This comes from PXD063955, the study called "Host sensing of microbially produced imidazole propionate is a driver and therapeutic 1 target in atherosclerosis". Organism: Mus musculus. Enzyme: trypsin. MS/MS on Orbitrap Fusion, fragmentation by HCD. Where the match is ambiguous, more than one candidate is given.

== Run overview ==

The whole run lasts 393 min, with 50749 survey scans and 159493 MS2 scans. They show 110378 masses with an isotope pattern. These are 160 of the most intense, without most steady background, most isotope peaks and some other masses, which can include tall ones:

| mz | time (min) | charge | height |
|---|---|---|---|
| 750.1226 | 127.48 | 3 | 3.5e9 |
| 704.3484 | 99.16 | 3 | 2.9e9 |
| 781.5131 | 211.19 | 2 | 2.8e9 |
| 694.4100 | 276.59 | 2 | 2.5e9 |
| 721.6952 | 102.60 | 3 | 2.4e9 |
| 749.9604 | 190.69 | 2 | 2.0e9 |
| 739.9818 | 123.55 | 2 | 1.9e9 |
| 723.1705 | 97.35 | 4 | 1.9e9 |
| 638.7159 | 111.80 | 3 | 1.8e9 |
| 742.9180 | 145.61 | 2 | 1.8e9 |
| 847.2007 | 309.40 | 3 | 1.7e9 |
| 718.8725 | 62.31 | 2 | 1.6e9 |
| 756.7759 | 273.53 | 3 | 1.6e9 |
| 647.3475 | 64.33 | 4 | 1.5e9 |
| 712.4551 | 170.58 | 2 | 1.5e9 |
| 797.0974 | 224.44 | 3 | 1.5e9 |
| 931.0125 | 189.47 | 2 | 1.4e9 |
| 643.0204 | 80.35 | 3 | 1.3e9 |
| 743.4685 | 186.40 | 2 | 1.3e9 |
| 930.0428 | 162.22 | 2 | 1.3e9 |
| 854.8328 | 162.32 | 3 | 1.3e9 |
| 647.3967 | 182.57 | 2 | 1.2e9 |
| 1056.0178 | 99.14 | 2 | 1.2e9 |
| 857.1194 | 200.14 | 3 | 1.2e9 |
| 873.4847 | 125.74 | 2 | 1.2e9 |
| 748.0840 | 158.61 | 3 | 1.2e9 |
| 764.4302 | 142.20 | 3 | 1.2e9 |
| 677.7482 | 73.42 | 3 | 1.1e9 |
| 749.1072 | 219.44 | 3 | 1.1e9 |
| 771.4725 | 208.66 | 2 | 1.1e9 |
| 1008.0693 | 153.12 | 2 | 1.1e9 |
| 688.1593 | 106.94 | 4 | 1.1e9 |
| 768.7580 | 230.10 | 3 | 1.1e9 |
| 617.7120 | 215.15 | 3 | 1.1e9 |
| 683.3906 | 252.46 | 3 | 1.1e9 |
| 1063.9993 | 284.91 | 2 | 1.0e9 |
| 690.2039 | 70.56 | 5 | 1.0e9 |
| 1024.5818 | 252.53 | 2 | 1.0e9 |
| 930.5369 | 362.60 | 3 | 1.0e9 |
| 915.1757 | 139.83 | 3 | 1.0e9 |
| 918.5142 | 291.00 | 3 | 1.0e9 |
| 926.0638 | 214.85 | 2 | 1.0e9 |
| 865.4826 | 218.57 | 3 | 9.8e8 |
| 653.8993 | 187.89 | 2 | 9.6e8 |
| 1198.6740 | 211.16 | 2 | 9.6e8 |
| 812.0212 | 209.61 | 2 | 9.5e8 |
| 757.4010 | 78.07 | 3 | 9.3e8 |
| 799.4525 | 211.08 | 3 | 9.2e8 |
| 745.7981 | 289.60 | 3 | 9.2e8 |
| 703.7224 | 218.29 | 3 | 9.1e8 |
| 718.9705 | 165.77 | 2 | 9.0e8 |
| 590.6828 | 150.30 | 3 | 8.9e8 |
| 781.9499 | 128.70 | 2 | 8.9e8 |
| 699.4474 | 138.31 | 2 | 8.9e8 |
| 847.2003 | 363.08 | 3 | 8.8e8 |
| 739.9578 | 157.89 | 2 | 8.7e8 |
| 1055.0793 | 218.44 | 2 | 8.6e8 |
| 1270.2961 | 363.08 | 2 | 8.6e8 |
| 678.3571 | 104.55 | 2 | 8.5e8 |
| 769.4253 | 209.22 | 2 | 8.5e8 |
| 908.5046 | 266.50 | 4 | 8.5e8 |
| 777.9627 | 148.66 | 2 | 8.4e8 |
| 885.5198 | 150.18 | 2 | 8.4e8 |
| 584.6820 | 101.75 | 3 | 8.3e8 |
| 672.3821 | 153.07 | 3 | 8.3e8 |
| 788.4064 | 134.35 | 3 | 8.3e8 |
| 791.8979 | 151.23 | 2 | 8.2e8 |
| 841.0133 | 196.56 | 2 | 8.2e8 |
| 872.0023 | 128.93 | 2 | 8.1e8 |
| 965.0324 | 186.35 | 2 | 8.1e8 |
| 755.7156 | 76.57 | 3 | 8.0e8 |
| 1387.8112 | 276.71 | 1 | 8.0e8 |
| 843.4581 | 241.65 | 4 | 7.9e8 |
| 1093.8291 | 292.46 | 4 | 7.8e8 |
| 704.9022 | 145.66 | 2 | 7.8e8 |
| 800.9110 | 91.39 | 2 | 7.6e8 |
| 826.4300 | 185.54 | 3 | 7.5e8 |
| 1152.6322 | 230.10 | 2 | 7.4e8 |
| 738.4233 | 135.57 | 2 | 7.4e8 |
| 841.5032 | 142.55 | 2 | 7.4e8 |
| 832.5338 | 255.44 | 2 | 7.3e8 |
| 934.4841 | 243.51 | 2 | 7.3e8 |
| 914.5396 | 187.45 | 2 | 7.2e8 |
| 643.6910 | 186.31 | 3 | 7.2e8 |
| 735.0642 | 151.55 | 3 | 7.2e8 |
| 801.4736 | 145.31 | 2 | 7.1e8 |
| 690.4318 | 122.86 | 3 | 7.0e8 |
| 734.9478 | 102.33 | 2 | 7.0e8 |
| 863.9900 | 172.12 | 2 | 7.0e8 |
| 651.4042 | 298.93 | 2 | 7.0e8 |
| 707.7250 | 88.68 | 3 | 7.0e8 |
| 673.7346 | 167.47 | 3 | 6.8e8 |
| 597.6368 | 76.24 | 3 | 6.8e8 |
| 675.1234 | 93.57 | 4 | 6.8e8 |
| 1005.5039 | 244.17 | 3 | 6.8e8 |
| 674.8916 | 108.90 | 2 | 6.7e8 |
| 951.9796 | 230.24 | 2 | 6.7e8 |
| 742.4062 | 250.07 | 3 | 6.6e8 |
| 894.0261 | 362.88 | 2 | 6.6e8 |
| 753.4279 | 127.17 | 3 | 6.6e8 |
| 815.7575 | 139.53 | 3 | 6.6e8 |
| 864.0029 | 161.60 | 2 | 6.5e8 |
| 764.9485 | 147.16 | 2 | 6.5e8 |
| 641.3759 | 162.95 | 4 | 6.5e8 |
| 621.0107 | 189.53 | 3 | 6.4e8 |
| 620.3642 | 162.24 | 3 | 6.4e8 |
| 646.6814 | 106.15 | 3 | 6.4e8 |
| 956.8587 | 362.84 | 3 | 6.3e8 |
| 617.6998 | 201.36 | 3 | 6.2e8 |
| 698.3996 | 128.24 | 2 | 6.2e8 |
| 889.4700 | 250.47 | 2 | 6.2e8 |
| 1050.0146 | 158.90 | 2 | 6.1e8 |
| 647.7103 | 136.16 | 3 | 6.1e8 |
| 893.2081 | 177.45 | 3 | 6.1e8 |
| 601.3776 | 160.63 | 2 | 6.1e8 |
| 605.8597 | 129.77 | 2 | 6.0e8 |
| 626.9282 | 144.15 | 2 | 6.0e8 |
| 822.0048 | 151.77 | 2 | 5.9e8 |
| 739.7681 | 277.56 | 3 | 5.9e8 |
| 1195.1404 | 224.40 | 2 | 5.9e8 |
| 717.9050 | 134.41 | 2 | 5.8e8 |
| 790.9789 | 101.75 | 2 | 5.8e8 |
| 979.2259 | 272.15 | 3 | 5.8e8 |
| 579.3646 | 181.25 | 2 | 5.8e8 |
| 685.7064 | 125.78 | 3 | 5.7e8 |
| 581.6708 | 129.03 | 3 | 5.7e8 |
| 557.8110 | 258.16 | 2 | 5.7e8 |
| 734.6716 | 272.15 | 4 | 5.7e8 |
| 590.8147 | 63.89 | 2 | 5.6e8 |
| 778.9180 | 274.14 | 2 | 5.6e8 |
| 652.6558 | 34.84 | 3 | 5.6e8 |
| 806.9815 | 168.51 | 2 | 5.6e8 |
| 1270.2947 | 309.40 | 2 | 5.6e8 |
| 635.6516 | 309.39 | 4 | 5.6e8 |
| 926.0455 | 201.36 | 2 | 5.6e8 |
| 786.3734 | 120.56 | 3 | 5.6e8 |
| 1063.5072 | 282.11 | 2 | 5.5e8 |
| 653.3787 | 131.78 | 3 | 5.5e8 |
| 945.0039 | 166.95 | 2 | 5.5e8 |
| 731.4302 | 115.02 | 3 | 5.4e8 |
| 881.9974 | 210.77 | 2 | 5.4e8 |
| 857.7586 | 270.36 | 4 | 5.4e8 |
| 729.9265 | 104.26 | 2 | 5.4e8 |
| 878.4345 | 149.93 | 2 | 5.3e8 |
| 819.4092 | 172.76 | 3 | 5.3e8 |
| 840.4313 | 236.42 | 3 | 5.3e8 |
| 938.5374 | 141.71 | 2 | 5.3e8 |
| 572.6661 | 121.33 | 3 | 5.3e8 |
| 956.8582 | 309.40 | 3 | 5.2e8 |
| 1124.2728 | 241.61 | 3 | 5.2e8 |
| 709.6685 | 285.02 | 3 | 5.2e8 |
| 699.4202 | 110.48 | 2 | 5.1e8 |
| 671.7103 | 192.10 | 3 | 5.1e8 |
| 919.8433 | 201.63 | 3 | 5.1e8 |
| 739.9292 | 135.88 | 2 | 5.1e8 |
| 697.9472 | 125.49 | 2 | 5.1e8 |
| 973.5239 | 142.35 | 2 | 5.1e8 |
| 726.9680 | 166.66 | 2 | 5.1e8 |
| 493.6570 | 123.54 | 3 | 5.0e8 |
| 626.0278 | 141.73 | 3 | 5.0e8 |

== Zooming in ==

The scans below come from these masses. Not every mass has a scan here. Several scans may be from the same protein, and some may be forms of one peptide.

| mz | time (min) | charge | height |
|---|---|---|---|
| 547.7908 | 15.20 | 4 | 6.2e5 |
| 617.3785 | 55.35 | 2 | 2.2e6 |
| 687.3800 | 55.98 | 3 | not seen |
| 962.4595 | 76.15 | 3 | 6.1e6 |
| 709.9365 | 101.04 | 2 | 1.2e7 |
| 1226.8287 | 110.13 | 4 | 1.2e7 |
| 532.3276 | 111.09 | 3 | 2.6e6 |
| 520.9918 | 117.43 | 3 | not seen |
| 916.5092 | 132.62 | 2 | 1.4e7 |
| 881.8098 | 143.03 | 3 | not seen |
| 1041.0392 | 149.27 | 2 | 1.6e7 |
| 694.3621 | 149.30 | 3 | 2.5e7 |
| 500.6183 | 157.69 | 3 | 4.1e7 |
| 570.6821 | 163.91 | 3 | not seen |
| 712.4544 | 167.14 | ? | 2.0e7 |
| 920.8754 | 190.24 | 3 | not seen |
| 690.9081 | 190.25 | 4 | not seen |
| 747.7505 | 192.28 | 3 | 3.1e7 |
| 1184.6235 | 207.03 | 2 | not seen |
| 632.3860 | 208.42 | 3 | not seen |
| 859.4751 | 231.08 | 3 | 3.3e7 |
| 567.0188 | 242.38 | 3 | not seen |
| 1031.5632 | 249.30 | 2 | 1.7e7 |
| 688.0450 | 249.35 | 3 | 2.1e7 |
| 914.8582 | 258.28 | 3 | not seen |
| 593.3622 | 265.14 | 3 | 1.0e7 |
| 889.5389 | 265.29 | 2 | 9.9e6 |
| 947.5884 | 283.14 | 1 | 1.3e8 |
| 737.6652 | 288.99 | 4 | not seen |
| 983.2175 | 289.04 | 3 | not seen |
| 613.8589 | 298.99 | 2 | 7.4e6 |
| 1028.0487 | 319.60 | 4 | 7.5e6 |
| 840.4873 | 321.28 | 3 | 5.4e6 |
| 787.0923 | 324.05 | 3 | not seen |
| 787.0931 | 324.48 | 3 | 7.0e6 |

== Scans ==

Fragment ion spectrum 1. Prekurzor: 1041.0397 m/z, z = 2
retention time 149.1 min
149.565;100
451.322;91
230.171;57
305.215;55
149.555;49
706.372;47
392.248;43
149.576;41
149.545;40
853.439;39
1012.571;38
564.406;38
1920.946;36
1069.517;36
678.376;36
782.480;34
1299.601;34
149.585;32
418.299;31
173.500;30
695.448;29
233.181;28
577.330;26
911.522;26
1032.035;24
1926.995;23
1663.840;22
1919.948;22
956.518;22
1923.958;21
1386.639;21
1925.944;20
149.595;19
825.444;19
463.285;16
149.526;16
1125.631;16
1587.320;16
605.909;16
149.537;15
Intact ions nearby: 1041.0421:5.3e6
Leading candidate: [TMTpro]-SANEFSETESMLK[TMTpro], 99%
Source protein: Leukotriene A-4 hydrolase (Lta4h, P24527)
Annotated peaks:
305.215,whole tag
392.248,b1
451.322,y1
463.285,b2
564.406,y2
577.330,b3
678.376,a4
695.448,y3
706.372,b4
782.480,y4
825.444,a5
853.439,b5
911.522,y5
1012.571,y6
1032.035,p-H2O++
1069.517,b7
1299.601,b9
1386.639,b10

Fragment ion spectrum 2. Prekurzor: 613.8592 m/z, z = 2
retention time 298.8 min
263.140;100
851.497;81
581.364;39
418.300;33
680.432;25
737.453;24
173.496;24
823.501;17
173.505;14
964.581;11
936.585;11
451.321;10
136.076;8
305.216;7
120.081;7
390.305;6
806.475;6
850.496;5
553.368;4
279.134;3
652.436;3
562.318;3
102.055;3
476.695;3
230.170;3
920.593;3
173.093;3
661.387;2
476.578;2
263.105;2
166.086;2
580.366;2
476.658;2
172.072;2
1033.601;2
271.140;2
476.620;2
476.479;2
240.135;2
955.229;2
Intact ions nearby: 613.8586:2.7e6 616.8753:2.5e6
Leading candidate: [TMTpro]-LYVGNIPF, 99%
Source protein: Splicing factor U2AF 65 kDa subunit (U2af2, P26369)
Annotated peaks:
120.081,immonium F
136.076,immonium Y
166.086,y1
172.072,internal GN
263.140,y2
271.140,internal VGN
305.216,whole tag
390.305,a1
418.300,b1
553.368,a2
581.364,b2
652.436,a3
680.432,b3
737.453,b4
823.501,a5
851.497,b5
936.585,a6
964.581,b6

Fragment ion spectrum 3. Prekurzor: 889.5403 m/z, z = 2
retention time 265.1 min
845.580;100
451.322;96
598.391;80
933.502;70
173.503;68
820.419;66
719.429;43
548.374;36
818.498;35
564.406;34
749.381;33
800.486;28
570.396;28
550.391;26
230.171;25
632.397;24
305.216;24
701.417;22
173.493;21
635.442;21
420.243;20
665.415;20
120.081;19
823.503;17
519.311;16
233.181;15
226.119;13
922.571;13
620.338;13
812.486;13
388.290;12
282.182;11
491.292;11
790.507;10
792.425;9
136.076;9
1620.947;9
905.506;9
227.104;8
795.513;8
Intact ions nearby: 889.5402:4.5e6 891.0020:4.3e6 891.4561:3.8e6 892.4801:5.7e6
Leading candidate: [TMTpro]-WEEAIPLALK[TMTpro], 99%
Source protein: Leukotriene A-4 hydrolase (Lta4h, P24527)
Annotated peaks:
282.182,internal AIP
305.216,whole tag
451.322,y1
491.292,b1
564.406,y2
620.338,b2
635.442,y3
749.381,b3
792.425,a4
820.419,b4
845.580,y5
905.506,a5
933.502,b5

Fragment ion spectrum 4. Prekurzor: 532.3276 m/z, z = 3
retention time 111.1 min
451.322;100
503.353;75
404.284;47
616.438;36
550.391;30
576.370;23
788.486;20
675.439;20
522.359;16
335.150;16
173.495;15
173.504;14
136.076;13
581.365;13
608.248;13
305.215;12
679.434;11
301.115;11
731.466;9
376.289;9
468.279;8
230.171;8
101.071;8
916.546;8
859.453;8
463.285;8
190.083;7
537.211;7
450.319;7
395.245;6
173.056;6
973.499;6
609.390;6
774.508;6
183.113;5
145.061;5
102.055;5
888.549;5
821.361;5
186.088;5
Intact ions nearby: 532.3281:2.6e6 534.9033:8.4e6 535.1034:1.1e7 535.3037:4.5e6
Leading candidate: [TMTpro]-VVIN[Deamidated]GQEVK[TMTpro], 99%
Source protein: Leukotriene A-4 hydrolase (Lta4h, P24527)
Annotated peaks:
101.071,immonium Q
102.055,immonium E
145.061,internal N[Deamidated]G-CO
173.056,internal N[Deamidated]G
186.088,internal GQ
301.115,internal N[Deamidated]GQ
305.215,whole tag
376.289,a1
395.245,y4-H2O++
404.284,b1
451.322,y1
503.353,b2
550.391,y2
616.438,b3
679.434,y3
731.466,b4
788.486,b5
888.549,a6
916.546,b6

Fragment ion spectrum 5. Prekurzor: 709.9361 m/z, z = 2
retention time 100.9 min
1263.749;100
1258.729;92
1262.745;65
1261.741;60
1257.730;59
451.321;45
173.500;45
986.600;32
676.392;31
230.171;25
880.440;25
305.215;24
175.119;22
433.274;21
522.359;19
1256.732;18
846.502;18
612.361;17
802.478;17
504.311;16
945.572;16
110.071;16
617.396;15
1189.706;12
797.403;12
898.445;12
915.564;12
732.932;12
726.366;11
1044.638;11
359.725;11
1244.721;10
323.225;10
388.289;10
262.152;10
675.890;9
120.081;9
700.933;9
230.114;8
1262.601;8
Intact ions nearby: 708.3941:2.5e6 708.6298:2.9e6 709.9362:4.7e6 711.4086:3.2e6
Leading candidate: [TMTpro]-QAITQVVISR, 99%
Source protein: Sideroflexin-1 (Sfxn1, Q99JR1)
Annotated peaks:
175.119,y1
262.152,y2
305.215,whole tag
433.274,b1
504.311,b2
617.396,b3
700.933,p-H2O++
802.478,y7
846.502,b5
915.564,y8
945.572,b6
986.600,y9
1044.638,b7

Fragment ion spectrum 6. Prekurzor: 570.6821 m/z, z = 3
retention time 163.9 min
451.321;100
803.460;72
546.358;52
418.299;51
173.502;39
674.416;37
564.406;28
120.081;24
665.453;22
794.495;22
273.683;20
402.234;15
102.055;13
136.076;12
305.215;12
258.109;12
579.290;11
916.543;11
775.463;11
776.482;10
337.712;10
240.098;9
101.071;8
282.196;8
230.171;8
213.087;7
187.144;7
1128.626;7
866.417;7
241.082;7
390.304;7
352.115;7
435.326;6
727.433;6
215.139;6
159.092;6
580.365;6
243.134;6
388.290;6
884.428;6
Leading candidate: [TMTpro]-LQQEIETLK[TMTpro], 99%
Source protein: Coiled-coil domain-containing protein 93 (Ccdc93, Q7TQK5)
Annotated peaks:
101.071,immonium Q
102.055,immonium E
187.144,internal TL-CO
215.139,internal TL
240.098,internal QE-H2O
243.134,internal EI
258.109,internal QE
305.215,whole tag
390.304,a1
418.299,b1
451.321,y1
546.358,b2
564.406,y2
665.453,y3
674.416,b3
775.463,a4
776.482,y4-H2O
794.495,y4
803.460,b4
916.543,b5
1128.626,b7-H2O

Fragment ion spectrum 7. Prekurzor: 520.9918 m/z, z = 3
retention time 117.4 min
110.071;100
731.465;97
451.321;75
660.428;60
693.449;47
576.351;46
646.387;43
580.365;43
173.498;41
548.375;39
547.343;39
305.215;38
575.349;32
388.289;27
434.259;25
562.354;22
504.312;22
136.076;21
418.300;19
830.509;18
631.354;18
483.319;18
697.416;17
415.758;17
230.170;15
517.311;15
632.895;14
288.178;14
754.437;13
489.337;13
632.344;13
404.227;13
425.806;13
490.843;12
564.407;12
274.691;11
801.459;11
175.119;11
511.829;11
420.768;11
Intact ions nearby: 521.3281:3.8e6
Leading candidate: [TMTpro]-ELLAHLEK[TMTpro], 99%
Source protein: Protein bicaudal D homolog 2 (Bicd2, Q921C5)
Annotated peaks:
110.071,immonium H
305.215,whole tag
415.758,y4++
434.259,b1
451.321,y1
547.343,b2
562.354,y2-H2O
580.365,y2
660.428,b3
693.449,y3
731.465,b4
830.509,y4
Another precursor seems to contribute: [TMTpro]-AQAALAVNISAAR, charge 3, m/z 520.65; its peaks: y1 175.119, y4 404.227, b2 504.312, y5 517.311, b3 575.349, y6 631.354, b4 646.387, y8 801.459

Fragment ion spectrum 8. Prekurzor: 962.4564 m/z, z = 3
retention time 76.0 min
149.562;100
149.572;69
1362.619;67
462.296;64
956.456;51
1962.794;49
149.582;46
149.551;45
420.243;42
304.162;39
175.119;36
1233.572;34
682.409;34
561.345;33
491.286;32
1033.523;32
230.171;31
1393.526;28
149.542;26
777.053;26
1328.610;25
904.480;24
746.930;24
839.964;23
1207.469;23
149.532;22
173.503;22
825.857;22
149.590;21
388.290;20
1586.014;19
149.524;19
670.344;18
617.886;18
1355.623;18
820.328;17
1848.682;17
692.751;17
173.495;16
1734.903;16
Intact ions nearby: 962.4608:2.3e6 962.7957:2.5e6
Leading candidate: [TMTpro]-DAK[TMTpro]PTLEEGEEEEEEEEER, 99%
Source protein: Ankyrin repeat domain-containing protein SOWAHC (Sowahc, Q8C0J6)
Annotated peaks:
175.119,y1
304.162,y2
420.243,b1
462.296,b3++
491.286,b2
561.345,b5++
617.886,b6++
682.409,b7++
746.930,b8++
820.328,y6
839.964,b10++
904.480,b11++
956.456,p-H2O+++
1033.523,b13++
1207.469,y9
1233.572,y18++
1393.526,y11
1962.794,y16

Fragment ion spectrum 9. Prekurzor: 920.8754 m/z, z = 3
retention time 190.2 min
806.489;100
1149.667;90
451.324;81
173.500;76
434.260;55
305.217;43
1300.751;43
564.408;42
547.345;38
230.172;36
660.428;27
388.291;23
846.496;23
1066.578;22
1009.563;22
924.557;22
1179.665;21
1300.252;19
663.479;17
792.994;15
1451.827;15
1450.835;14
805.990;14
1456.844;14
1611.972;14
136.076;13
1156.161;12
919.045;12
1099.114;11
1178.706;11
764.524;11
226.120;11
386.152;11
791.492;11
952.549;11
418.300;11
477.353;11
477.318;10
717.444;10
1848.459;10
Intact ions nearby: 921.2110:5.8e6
Leading candidate: [TMTpro]-ELLGEYGLK[TMTpro]PQC[Carbamidomethyl]TVIK[TMTpro], 99%
Source protein: Ubiquitin-like protein ISG15 (Isg15, Q64339)
Annotated peaks:
136.076,immonium Y
226.120,internal PQ
305.217,whole tag
386.152,internal PQC[Carbamidomethyl]
434.260,b1
451.324,y1
547.345,b2
564.408,y2
660.428,b3
663.479,y3
717.444,b4
764.524,y4
791.492,y8++
806.489,b9++
846.496,b5
919.045,b11++
924.557,y5
1009.563,b6
1066.578,b7
1099.114,b14++
1149.667,y7
1179.665,b8
1611.972,b9

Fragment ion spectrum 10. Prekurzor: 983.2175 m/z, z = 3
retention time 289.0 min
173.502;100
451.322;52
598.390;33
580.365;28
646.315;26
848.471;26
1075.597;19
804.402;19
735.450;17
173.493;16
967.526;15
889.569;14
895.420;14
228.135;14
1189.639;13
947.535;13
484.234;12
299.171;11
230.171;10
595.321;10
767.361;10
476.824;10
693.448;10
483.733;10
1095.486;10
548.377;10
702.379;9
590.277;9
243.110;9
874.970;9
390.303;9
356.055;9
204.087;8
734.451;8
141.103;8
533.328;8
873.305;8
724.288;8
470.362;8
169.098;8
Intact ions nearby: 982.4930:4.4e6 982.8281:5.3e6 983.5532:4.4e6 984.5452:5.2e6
Leading candidate: [TMTpro]-VELSDVQNPAISITDNVLHFK[TMTpro], 90%
Source protein: Very-long-chain (3R)-3-hydroxyacyl-CoA dehydratase 3 (Hacd3, Q8K2C9)
Annotated peaks:
451.322,y1
533.328,b2
598.390,y2
735.450,y3
848.471,b5
947.535,b6
1075.597,b7
1189.639,b8

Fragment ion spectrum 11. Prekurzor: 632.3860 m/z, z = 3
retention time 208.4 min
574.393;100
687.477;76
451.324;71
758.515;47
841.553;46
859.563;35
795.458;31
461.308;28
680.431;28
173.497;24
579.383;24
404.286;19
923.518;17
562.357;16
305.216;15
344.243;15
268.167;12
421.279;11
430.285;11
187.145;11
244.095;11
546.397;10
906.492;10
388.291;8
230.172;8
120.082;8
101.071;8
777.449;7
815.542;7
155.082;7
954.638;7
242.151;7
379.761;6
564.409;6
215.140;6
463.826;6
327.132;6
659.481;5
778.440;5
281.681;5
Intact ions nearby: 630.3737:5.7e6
Leading candidate: [TMTpro]-VGLLATLQDTQK[TMTpro], 99%
Source protein: Protein bicaudal D homolog 2 (Bicd2, Q921C5)
Annotated peaks:
101.071,immonium Q
187.145,internal TL-CO
215.140,internal TL
242.151,internal LQ
244.095,internal QD
281.681,y2-NH3++
305.216,whole tag
404.286,b1
451.324,y1
461.308,b2
546.397,a3
562.357,y2-NH3
574.393,b3
579.383,y2
659.481,a4
680.431,y3
687.477,b4
758.515,b5
777.449,y4-H2O
795.458,y4
841.553,b6-H2O
859.563,b6
906.492,y5-NH3
923.518,y5
954.638,b7-H2O

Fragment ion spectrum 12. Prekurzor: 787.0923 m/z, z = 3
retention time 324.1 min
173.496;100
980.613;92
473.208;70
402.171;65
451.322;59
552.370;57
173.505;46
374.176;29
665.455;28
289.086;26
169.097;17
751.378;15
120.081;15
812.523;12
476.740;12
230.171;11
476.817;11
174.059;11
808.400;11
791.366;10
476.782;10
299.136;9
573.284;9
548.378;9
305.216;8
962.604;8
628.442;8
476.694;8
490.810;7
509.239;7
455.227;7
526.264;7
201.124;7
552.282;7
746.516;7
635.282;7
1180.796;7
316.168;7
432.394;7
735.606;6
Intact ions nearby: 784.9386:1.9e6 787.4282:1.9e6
Leading candidate: [Acetyl]-MDLAVGPGAAGPSNVPAFLTK[TMTpro], 90%
Source protein: Heat shock factor protein 1 (Hsf1, P38532)
Annotated peaks:
120.081,immonium F
169.097,internal PA
174.059,b1
289.086,b2
299.136,internal PSN
305.216,whole tag
316.168,internal PAF
374.176,a3
402.171,b3
451.322,y1
473.208,b4
490.810,y6++
552.370,y2
665.455,y3
812.523,y4
962.604,y6-H2O
980.613,y6

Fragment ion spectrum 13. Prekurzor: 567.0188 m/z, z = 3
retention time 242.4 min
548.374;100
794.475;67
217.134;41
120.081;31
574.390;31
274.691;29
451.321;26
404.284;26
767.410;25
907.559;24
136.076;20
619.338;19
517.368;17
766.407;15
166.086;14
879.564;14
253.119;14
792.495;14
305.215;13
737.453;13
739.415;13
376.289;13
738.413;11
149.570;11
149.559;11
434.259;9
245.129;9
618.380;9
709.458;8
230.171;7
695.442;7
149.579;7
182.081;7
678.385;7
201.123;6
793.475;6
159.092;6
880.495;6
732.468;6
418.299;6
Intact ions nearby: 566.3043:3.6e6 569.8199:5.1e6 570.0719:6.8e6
Leading candidate: [TMTpro]-VIGYGLPFPK[TMTpro], 99%
Source protein: DnaJ homolog subfamily B member 4 (Dnajb4, Q9D832)
Annotated peaks:
120.081,immonium F
136.076,immonium Y
217.134,internal PF-CO
245.129,internal PF
274.691,y2++
305.215,whole tag
376.289,a1
404.284,b1
451.321,y1
517.368,b2
548.374,y2
574.390,b3
695.442,y3
709.458,a4
737.453,b4
792.495,y4
794.475,b5
879.564,a6
907.559,b6

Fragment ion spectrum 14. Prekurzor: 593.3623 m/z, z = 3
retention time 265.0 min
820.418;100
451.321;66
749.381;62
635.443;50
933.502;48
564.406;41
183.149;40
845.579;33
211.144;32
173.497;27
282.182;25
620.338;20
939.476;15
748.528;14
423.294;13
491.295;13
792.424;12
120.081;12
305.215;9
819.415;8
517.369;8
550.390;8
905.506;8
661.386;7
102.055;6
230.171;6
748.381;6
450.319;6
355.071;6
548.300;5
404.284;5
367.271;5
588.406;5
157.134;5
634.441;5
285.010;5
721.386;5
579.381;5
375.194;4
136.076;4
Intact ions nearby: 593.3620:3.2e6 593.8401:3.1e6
The same neutral mass as scan 3, at another charge and at about the same time. The peaks in common include scan 3's b2, b3, b4, b5, y1, y2, y3 and y5.
Leading candidate: [TMTpro]-WEEAIPLALK[TMTpro], 99%
Source protein: Leukotriene A-4 hydrolase (Lta4h, P24527)
Annotated peaks:
102.055,immonium E
183.149,internal IP-CO
211.144,internal IP
282.182,internal AIP
305.215,whole tag
423.294,y5++
451.321,y1
491.295,b1
564.406,y2
620.338,b2
635.443,y3
721.386,a3
748.528,y4
749.381,b3
792.424,a4
820.418,b4
845.579,y5
905.506,a5
933.502,b5

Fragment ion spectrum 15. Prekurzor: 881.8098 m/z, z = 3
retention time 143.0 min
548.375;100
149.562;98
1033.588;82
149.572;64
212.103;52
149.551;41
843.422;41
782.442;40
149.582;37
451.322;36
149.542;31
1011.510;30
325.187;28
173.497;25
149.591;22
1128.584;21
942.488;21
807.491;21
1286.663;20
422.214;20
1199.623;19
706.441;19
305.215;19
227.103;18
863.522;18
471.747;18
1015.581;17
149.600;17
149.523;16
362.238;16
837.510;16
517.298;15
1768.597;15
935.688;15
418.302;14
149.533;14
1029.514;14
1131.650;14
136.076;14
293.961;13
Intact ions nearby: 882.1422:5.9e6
Leading candidate: [TMTpro]-GPPGDDVSVASPNIPETGTPK[TMTpro], 99%
Source protein: HBS1-like protein (Hbs1l, Q69ZS7)
Annotated peaks:
212.103,internal PN
227.103,internal PE
305.215,whole tag
325.187,internal PNI
362.238,b1
451.322,y1
517.298,y7++
548.375,y2
706.441,y4
807.491,y5
843.422,b6
942.488,b7
1011.510,b8-H2O
1015.581,y7-H2O
1029.514,b8
1033.588,y7
1128.584,b9
1199.623,b10
1286.663,b11

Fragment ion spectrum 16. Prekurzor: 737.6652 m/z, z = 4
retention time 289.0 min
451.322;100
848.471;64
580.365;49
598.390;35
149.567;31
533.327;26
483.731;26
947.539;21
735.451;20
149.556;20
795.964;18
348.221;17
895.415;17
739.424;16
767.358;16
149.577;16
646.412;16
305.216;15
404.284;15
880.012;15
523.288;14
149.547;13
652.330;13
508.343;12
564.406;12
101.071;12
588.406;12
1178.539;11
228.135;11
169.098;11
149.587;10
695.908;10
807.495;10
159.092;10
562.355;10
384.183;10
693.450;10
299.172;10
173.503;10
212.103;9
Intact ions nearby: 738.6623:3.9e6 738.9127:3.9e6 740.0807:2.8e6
The same neutral mass as scan 10, at another charge and at about the same time. Shared peaks include scan 10's b2, b5, b6, y1, y2 and y3.
Leading candidate: [TMTpro]-VELSDVQNPAISITDNVLHFK[TMTpro], 99%
Source protein: Very-long-chain (3R)-3-hydroxyacyl-CoA dehydratase 3 (Hacd3, Q8K2C9)
Annotated peaks:
101.071,immonium Q
169.098,internal PA
212.103,internal NP
228.135,internal VQ
305.216,whole tag
404.284,b1
451.322,y1
533.327,b2
598.390,y2
646.412,b3
695.908,y9++
735.451,y3
739.424,y10++
795.964,y11++
848.471,b5
880.012,y13++
947.539,b6

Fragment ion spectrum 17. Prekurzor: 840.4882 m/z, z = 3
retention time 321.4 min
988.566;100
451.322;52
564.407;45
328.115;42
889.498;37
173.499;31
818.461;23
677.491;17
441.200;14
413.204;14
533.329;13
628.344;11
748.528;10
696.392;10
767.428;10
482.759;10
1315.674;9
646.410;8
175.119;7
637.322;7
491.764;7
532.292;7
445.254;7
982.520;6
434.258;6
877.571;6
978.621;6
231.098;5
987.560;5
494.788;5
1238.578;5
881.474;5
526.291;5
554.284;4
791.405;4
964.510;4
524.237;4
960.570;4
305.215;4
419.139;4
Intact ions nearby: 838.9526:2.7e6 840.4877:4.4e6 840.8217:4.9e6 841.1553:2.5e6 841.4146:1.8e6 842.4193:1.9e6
Leading candidate: [TMTpro]-EVLGDAVPDDILTEAILK[TMTpro], 99%
Source protein: HBS1-like protein (Hbs1l, Q69ZS7)
Annotated peaks:
231.098,internal TE
305.215,whole tag
328.115,internal PDD
434.258,b1
441.200,internal PDDI
451.322,y1
533.329,b2
554.284,internal PDDIL
564.407,y2
646.410,b3
677.491,y3
748.528,y4
818.461,b5
877.571,y5
889.498,b6
960.570,a7
978.621,y6
988.566,b7
1315.674,b10
Another precursor seems to contribute: [TMTpro]-DLYANTVLSGGTTMYPGIADR, charge 3, m/z 840.43; its peaks: y1 175.119, y6 628.344, b3 696.392, b4 767.428, y7 791.405, b5 881.474, b6 982.520

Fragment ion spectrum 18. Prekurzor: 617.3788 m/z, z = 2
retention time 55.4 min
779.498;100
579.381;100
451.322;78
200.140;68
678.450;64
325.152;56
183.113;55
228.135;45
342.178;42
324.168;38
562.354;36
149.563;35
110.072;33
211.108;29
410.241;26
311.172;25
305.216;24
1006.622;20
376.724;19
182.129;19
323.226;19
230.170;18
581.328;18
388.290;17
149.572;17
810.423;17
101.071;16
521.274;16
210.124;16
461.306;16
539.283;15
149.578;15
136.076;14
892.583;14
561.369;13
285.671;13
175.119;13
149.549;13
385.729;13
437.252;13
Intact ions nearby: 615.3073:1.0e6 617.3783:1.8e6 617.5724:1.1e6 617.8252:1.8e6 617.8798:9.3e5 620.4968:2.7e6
Leading candidate: QVNITVQK[TMTpro], 99%
Source protein: Very-long-chain (3R)-3-hydroxyacyl-CoA dehydratase 3 (Hacd3, Q8K2C9)
Annotated peaks:
101.071,a1
200.140,a2
210.124,b2-H2O
211.108,b2-NH3
228.135,b2
305.216,whole tag
324.168,b3-H2O
325.152,b3-NH3
342.178,b3
437.252,b4-H2O
451.322,y1
539.283,b5-NH3
561.369,y2-H2O
562.354,y2-NH3
579.381,y2
678.450,y3
779.498,y4
892.583,y5
1006.622,y6

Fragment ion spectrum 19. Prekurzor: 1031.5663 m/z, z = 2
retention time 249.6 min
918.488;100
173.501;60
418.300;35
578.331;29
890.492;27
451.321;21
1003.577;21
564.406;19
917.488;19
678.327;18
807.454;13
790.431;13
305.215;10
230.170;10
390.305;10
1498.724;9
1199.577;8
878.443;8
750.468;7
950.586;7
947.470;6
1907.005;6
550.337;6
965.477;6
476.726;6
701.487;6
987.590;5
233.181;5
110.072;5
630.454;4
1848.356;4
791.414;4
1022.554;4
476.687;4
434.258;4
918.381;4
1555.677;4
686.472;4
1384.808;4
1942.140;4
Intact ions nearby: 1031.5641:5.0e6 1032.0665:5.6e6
Leading candidate: [TMTpro]-EEDLSSFSIADLK[TMTpro], 99%
Source protein: Leukotriene A-4 hydrolase (Lta4h, P24527)
Annotated peaks:
305.215,whole tag
434.258,b1
451.321,y1
564.406,y2
678.327,b3
750.468,y4
791.414,b4
878.443,b5
947.470,b6-H2O
950.586,y6
965.477,b6
1022.554,p-H2O++
1199.577,b8
1384.808,y10
1498.724,b11

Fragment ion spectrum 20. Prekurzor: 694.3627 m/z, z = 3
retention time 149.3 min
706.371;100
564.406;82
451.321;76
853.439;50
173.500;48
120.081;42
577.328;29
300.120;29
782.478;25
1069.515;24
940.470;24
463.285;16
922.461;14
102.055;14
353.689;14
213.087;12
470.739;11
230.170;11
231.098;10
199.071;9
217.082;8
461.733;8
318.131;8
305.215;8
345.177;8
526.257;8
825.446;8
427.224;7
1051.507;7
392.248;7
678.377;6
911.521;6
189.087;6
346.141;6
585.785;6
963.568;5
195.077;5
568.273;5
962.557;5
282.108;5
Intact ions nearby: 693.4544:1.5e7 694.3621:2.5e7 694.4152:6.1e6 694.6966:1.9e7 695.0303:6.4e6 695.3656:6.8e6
The same neutral mass as scan 1, in a different charge state and at about the same time. The peaks in common include scan 1's b3, b4, b5, b7, y1, y2, y4 and y5.
Leading candidate: [TMTpro]-SANEFSETESMLK[TMTpro], 99%
Source protein: Leukotriene A-4 hydrolase (Lta4h, P24527)
Annotated peaks:
102.055,immonium E
120.081,immonium F
189.087,internal SE-CO
199.071,internal SE-H2O
213.087,internal ET-H2O
217.082,internal SE
231.098,internal ET
300.120,internal SET-H2O
305.215,whole tag
318.131,internal SET
392.248,b1
451.321,y1
463.285,b2
564.406,y2
577.328,b3
678.377,a4
706.371,b4
782.478,y4
825.446,a5
853.439,b5
911.521,y5
922.461,b6-H2O
940.470,b6
1051.507,b7-H2O
1069.515,b7

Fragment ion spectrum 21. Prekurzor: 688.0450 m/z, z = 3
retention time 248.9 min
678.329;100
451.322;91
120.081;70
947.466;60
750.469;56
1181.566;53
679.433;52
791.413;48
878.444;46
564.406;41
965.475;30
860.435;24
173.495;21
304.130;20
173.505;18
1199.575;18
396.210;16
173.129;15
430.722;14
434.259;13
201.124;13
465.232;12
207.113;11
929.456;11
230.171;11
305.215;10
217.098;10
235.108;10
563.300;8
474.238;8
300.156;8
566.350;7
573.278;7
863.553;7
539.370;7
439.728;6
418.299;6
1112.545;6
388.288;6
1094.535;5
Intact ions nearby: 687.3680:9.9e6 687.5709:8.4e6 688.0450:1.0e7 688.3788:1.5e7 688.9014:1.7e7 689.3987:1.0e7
Same neutral mass as scan 19, at another charge. Shared peaks include that scan's b3, b4, b5, b6, b8, y1, y2 and y4.
Leading candidate: [TMTpro]-EEDLSSFSIADLK[TMTpro], 99%
Source protein: Leukotriene A-4 hydrolase (Lta4h, P24527)
Annotated peaks:
120.081,immonium F
173.129,internal LS-CO
201.124,internal LS
207.113,internal SF-CO
217.098,internal SF-H2O
235.108,internal SF
300.156,internal IAD
305.215,whole tag
434.259,b1
451.322,y1
563.300,b2
564.406,y2
678.329,b3
679.433,y3
750.469,y4
791.413,b4
860.435,b5-H2O
863.553,y5
878.444,b5
947.466,b6-H2O
965.475,b6
1094.535,b7-H2O
1112.545,b7
1181.566,b8-H2O
1199.575,b8

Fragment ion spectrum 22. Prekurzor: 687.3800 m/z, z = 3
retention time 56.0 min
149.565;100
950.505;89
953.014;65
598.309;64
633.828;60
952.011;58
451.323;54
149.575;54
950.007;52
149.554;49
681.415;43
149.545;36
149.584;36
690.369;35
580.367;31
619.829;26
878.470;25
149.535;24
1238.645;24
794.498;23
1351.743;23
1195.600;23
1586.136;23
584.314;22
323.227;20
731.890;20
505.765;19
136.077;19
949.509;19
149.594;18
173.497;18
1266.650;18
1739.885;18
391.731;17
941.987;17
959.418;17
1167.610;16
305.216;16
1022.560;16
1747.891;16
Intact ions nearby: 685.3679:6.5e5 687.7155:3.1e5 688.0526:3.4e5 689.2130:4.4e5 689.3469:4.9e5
Leading candidate: [TMTpro]-GRYEAEGQALTEK[TMTpro], 98%
Source protein: Protein bicaudal D homolog 2 (Bicd2, Q921C5)
Annotated peaks:
136.077,immonium Y
305.216,whole tag
451.323,y1
505.765,b6++
580.367,y2
598.309,b8++
633.828,b9++
681.415,y3
690.369,b10++
731.890,b11-H2O++
794.498,y4
1167.610,a8
1195.600,b8
1238.645,a9
1266.650,b9

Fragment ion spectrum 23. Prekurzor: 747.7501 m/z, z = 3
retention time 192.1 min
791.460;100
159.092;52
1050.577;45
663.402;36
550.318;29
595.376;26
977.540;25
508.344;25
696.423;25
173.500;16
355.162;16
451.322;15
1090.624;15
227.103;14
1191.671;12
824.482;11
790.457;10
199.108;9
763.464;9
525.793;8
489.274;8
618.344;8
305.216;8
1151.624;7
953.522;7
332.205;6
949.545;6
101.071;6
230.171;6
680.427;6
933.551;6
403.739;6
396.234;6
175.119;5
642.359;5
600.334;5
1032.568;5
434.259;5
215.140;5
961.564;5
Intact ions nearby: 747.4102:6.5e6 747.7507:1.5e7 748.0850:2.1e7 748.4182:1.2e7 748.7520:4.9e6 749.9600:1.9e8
Leading candidate: [TMTpro]-SSALQWLTPEQTSGK[TMTpro], 99%
Source protein: Leukotriene A-4 hydrolase (Lta4h, P24527)
Annotated peaks:
101.071,immonium Q
159.092,immonium W
199.108,internal TP
215.140,internal LT
227.103,internal PE
305.216,whole tag
355.162,internal PEQ
403.739,y5-H2O++
451.322,y1
508.344,y2
525.793,y7++
550.318,b3
595.376,y3
663.402,b4
696.423,y4
763.464,a5
791.460,b5
824.482,y5
949.545,a6
953.522,y6
977.540,b6
1032.568,y7-H2O
1050.577,y7
1090.624,b7
1151.624,y8
1191.671,b8

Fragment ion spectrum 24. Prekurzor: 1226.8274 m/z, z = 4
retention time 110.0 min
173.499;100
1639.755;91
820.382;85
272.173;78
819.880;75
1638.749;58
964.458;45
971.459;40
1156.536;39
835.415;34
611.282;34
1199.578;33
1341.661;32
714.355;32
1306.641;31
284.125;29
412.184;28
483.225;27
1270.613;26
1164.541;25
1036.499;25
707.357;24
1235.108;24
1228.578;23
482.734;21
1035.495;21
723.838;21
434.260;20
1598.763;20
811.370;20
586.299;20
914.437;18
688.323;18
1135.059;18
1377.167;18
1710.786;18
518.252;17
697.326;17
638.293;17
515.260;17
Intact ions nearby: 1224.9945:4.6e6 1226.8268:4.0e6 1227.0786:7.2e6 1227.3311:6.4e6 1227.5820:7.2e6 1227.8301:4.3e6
Leading candidate: none found

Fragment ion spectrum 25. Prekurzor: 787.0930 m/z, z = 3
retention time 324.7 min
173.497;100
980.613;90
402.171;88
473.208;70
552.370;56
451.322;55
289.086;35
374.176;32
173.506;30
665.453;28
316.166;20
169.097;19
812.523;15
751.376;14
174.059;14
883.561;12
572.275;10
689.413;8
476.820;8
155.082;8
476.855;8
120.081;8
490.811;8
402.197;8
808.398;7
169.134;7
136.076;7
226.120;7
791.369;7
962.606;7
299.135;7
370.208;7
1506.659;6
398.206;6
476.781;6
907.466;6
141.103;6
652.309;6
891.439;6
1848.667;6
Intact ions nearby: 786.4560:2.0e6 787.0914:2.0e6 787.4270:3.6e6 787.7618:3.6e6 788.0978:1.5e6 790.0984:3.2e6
The same precursor as scan 12. Shared peaks include that scan's b3, b4, y1, y2, y3, y4, y6 and y6++.
Leading candidate: [Acetyl]-MDLAVGPGAAGPSNVPAFLTK[TMTpro], 99%
Source protein: Heat shock factor protein 1 (Hsf1, P38532)
Annotated peaks:
120.081,immonium F
141.103,internal PA-CO
155.082,internal GP
169.097,internal PA
174.059,b1
226.120,internal PGA
289.086,b2
299.135,internal PSN
316.166,internal PAF
374.176,a3
398.206,internal PSNV
402.171,b3
451.322,y1
473.208,b4
490.811,y6++
552.370,y2
572.275,b5
665.453,y3
689.413,y10++
812.523,y4
883.561,y5
962.606,y6-H2O
980.613,y6

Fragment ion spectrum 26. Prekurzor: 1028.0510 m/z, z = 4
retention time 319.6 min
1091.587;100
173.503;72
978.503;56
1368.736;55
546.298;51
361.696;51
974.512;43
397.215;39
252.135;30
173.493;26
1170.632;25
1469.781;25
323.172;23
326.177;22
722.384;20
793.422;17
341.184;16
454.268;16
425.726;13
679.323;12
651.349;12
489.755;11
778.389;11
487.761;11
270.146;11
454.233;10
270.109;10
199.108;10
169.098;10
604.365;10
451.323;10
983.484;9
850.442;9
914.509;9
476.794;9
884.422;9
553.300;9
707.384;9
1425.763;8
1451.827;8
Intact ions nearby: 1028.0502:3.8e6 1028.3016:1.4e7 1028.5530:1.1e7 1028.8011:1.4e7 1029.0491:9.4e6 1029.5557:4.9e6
Leading candidate: [TMTpro]-AM[Oxidation]QAAGQIPATALLPTMTPDGLAVTPTPVPVVGSQMTR, 90%
Source protein: Splicing factor U2AF 65 kDa subunit (U2af2, P26369)
Annotated peaks:
169.098,internal PA
199.108,internal PT
252.135,internal PAT-H2O
270.109,internal PDG
270.146,internal PAT
341.184,internal PATA
454.233,internal PDGLA
454.268,internal PATAL
487.761,y9++
553.300,internal PDGLAV
651.349,b3
679.323,y6
722.384,b4
778.389,y7
793.422,b5
850.442,b6
914.509,b7-CH4SO
974.512,y9
978.503,b7
1091.587,b8
1170.632,y11
1368.736,y13
1425.763,y28++
1469.781,y14

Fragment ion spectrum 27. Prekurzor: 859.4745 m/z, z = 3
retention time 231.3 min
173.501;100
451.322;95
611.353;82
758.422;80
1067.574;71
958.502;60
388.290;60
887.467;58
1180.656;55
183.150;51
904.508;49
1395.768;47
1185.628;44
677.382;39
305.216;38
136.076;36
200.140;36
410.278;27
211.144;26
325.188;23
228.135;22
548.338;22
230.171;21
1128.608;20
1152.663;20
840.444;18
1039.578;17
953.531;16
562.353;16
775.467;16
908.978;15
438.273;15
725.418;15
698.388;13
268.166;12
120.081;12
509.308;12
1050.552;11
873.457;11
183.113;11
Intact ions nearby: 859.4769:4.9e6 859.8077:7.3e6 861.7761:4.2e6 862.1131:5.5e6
Leading candidate: no peptide assigned

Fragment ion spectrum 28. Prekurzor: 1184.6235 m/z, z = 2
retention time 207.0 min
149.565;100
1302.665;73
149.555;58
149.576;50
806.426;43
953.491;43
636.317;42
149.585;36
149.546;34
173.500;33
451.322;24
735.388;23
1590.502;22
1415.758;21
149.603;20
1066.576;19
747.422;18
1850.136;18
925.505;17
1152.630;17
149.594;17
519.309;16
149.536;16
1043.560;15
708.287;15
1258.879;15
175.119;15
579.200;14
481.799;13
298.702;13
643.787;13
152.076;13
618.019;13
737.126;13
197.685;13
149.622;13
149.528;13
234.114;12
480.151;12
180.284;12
Leading candidate: [TMTpro]-ESDVAFIPTSGLSGENLTAR, 90%
Source protein: HBS1-like protein (Hbs1l, Q69ZS7)
Annotated peaks:
175.119,y1
636.317,b3
735.388,b4
806.426,b5
953.491,b6
1066.576,b7
1302.665,y13
1415.758,y14

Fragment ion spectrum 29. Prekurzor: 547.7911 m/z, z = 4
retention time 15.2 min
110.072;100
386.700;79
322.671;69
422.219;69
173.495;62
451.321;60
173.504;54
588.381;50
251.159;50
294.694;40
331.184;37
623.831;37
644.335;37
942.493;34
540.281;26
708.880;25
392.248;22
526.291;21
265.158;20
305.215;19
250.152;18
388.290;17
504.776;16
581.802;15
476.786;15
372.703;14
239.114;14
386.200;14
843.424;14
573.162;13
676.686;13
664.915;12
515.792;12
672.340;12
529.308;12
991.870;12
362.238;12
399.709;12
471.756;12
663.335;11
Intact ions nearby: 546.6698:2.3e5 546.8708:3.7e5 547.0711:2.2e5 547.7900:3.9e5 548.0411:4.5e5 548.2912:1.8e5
Leading candidate: [TMTpro]-SHDQAVHTYQEHK[TMTpro], 99%
Source protein: Leukotriene A-4 hydrolase (Lta4h, P24527)
Annotated peaks:
110.072,immonium H
239.114,internal HT
265.158,b2++
294.694,y2++
305.215,whole tag
322.671,b3++
386.700,b4++
392.248,b1
422.219,b5++
451.321,y1
471.756,b6++
504.776,y5++
529.308,b2
540.281,b7++
581.802,b8-H2O++
588.381,y2
623.831,y7++
644.335,b3
663.335,b9-H2O++
672.340,b9++
708.880,y9++
843.424,b5
942.493,b6

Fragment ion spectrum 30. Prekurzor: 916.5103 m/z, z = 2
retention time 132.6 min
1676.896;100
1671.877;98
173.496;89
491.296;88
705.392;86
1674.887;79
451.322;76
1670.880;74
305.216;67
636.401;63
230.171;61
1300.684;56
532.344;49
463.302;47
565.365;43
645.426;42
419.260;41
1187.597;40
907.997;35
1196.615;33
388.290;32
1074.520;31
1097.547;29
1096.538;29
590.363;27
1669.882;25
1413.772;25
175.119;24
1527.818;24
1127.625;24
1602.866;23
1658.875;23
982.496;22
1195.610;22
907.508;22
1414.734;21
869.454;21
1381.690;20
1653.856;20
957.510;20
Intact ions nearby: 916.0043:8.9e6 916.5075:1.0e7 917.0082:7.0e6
Leading candidate: [TMTpro]-NILLTNEQLENAR, 75%; else another sequence or form, 25%
Source protein: Sideroflexin-1 (Sfxn1, Q99JR1), if the peptide is right
Annotated peaks:
175.119,y1
305.216,whole tag
419.260,b1
532.344,b2
645.426,b3
907.508,p-H2O++
907.997,p-NH3++
1074.520,y9
1187.597,y10
1300.684,y11
1413.772,y12

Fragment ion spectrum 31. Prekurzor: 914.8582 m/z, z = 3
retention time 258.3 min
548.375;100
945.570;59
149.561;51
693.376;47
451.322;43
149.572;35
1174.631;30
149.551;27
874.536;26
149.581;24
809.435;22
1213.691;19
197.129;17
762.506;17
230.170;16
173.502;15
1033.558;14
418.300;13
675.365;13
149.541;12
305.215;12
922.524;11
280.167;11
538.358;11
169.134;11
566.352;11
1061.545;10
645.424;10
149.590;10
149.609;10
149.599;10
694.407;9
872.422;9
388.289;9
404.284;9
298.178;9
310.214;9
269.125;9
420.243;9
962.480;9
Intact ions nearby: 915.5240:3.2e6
Leading candidate: [TMTpro]-LGGLTQAPGNPVLAVQIN[Deamidated]QDK[TMTpro], 95%
Source protein: Splicing factor U2AF 65 kDa subunit (U2af2, P26369)
Annotated peaks:
269.125,internal PGN
305.215,whole tag
310.214,internal PVL
418.300,b1
451.322,y1
566.352,y2
645.424,b4
694.407,y3
809.435,y4
874.536,b6
922.524,y5
945.570,b7
1033.558,y6-NH3
1213.691,b10

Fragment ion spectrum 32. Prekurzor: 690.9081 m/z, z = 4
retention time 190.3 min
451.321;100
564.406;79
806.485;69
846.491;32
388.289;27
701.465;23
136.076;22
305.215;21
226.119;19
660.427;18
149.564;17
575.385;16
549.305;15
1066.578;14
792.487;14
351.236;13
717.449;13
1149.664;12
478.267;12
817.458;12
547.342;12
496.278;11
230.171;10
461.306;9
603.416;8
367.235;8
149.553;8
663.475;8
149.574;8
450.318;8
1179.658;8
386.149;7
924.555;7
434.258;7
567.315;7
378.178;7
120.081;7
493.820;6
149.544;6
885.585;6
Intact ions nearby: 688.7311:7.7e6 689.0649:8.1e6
Same neutral mass as scan 9, at another charge and at about the same time. Shared peaks include scan 9's b7, b8, b9++, y1, y2, y3, y5 and y7.
Leading candidate: [TMTpro]-ELLGEYGLK[TMTpro]PQC[Carbamidomethyl]TVIK[TMTpro], 99%
Source protein: Ubiquitin-like protein ISG15 (Isg15, Q64339)
Annotated peaks:
136.076,immonium Y
226.119,internal PQ
305.215,whole tag
386.149,internal PQC[Carbamidomethyl]
434.258,b1
451.321,y1
547.342,b2
564.406,y2
603.416,internal GLK[TMTpro]
660.427,b3
663.475,y3
717.449,b4
806.485,b9++
846.491,b5
924.555,y5
1066.578,b7
1149.664,y7
1179.658,b8

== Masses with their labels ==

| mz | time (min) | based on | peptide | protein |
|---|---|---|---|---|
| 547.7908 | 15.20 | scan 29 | [TMTpro]-SHDQAVHTYQEHK[TMTpro] | Lta4h |
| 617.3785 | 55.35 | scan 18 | QVNITVQK[TMTpro] | Hacd3 |
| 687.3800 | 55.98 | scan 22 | [TMTpro]-GRYEAEGQALTEK[TMTpro] | Bicd2 |
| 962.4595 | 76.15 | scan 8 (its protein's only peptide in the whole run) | [TMTpro]-DAK[TMTpro]PTLEEGEEEEEEEEER | Sowahc (rests on one peptide) |
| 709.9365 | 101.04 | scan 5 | [TMTpro]-QAITQVVISR | Sfxn1 |
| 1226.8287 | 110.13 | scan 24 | not assigned | - |
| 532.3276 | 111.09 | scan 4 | [TMTpro]-VVIN[Deamidated]GQEVK[TMTpro] | Lta4h |
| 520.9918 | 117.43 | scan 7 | [TMTpro]-ELLAHLEK[TMTpro] | Bicd2 |
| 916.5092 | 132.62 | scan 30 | [TMTpro]-NILLTNEQLENAR (uncertain) | Sfxn1, if the peptide is right |
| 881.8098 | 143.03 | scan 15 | [TMTpro]-GPPGDDVSVASPNIPETGTPK[TMTpro] | Hbs1l |
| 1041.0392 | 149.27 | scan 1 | [TMTpro]-SANEFSETESMLK[TMTpro] | Lta4h |
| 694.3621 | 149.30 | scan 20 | [TMTpro]-SANEFSETESMLK[TMTpro] | Lta4h |
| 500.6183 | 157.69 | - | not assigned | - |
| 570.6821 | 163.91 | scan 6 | [TMTpro]-LQQEIETLK[TMTpro] | Ccdc93 |
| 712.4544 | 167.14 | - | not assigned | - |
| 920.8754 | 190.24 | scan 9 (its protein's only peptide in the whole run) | [TMTpro]-ELLGEYGLK[TMTpro]PQC[Carbamidomethyl]TVIK[TMTpro] | Isg15 (rests on one peptide) |
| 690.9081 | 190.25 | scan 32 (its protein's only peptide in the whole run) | [TMTpro]-ELLGEYGLK[TMTpro]PQC[Carbamidomethyl]TVIK[TMTpro] | Isg15 (rests on one peptide) |
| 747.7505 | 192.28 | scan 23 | [TMTpro]-SSALQWLTPEQTSGK[TMTpro] | Lta4h |
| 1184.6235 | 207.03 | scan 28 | [TMTpro]-ESDVAFIPTSGLSGENLTAR | Hbs1l |
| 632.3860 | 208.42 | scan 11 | [TMTpro]-VGLLATLQDTQK[TMTpro] | Bicd2 |
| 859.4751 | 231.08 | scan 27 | not assigned | - |
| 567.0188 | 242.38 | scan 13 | [TMTpro]-VIGYGLPFPK[TMTpro] | Dnajb4 |
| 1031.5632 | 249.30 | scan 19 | [TMTpro]-EEDLSSFSIADLK[TMTpro] | Lta4h |
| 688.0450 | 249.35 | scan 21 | [TMTpro]-EEDLSSFSIADLK[TMTpro] | Lta4h |
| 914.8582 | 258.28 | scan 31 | [TMTpro]-LGGLTQAPGNPVLAVQIN[Deamidated]QDK[TMTpro] | U2af2 |
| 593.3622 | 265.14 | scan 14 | [TMTpro]-WEEAIPLALK[TMTpro] | Lta4h |
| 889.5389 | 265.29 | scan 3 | [TMTpro]-WEEAIPLALK[TMTpro] | Lta4h |
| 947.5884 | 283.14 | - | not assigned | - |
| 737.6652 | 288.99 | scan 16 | [TMTpro]-VELSDVQNPAISITDNVLHFK[TMTpro] | Hacd3 |
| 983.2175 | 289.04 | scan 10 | [TMTpro]-VELSDVQNPAISITDNVLHFK[TMTpro] | Hacd3 |
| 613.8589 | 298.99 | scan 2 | [TMTpro]-LYVGNIPF | U2af2 |
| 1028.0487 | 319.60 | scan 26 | [TMTpro]-AM[Oxidation]QAAGQIPATALLPTMTPDGLAVTPTPVPVVGSQMTR | U2af2 |
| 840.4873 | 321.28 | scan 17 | [TMTpro]-EVLGDAVPDDILTEAILK[TMTpro] | Hbs1l |
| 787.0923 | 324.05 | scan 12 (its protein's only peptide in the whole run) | [Acetyl]-MDLAVGPGAAGPSNVPAFLTK[TMTpro] | Hsf1 (rests on one peptide) |
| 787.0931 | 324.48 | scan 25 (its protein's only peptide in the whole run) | [Acetyl]-MDLAVGPGAAGPSNVPAFLTK[TMTpro] | Hsf1 (rests on one peptide) |

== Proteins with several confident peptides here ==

- Scans 1, 3, 4, 14, 19, 20, 21, 23 and 29: 6 peptides of Leukotriene A-4 hydrolase (Lta4h, P24527). These scans cover residues 65-73, 113-127, 231-243, 481-493, 548-557 and 581-593 of its 611 residues.
- Scans 2, 26 and 31: 3 peptides of Splicing factor U2AF 65 kDa subunit (U2af2, P26369). These scans cover residues 109-146, 151-158 and 175-195 of its 475 residues.
- Scans 7, 11 and 22: 3 peptides of Protein bicaudal D homolog 2 (Bicd2, Q921C5). These scans cover residues 362-373, 474-486 and 499-506 of its 820 residues.
- Scans 10, 16 and 18: 2 peptides of Very-long-chain (3R)-3-hydroxyacyl-CoA dehydratase 3 (Hacd3, Q8K2C9). These scans cover residues 23-43 and 77-84 of its 362 residues.
- Scans 15, 17 and 28: 3 peptides of HBS1-like protein (Hbs1l, Q69ZS7). These scans cover residues 86-103, 192-212 and 434-453 of its 682 residues.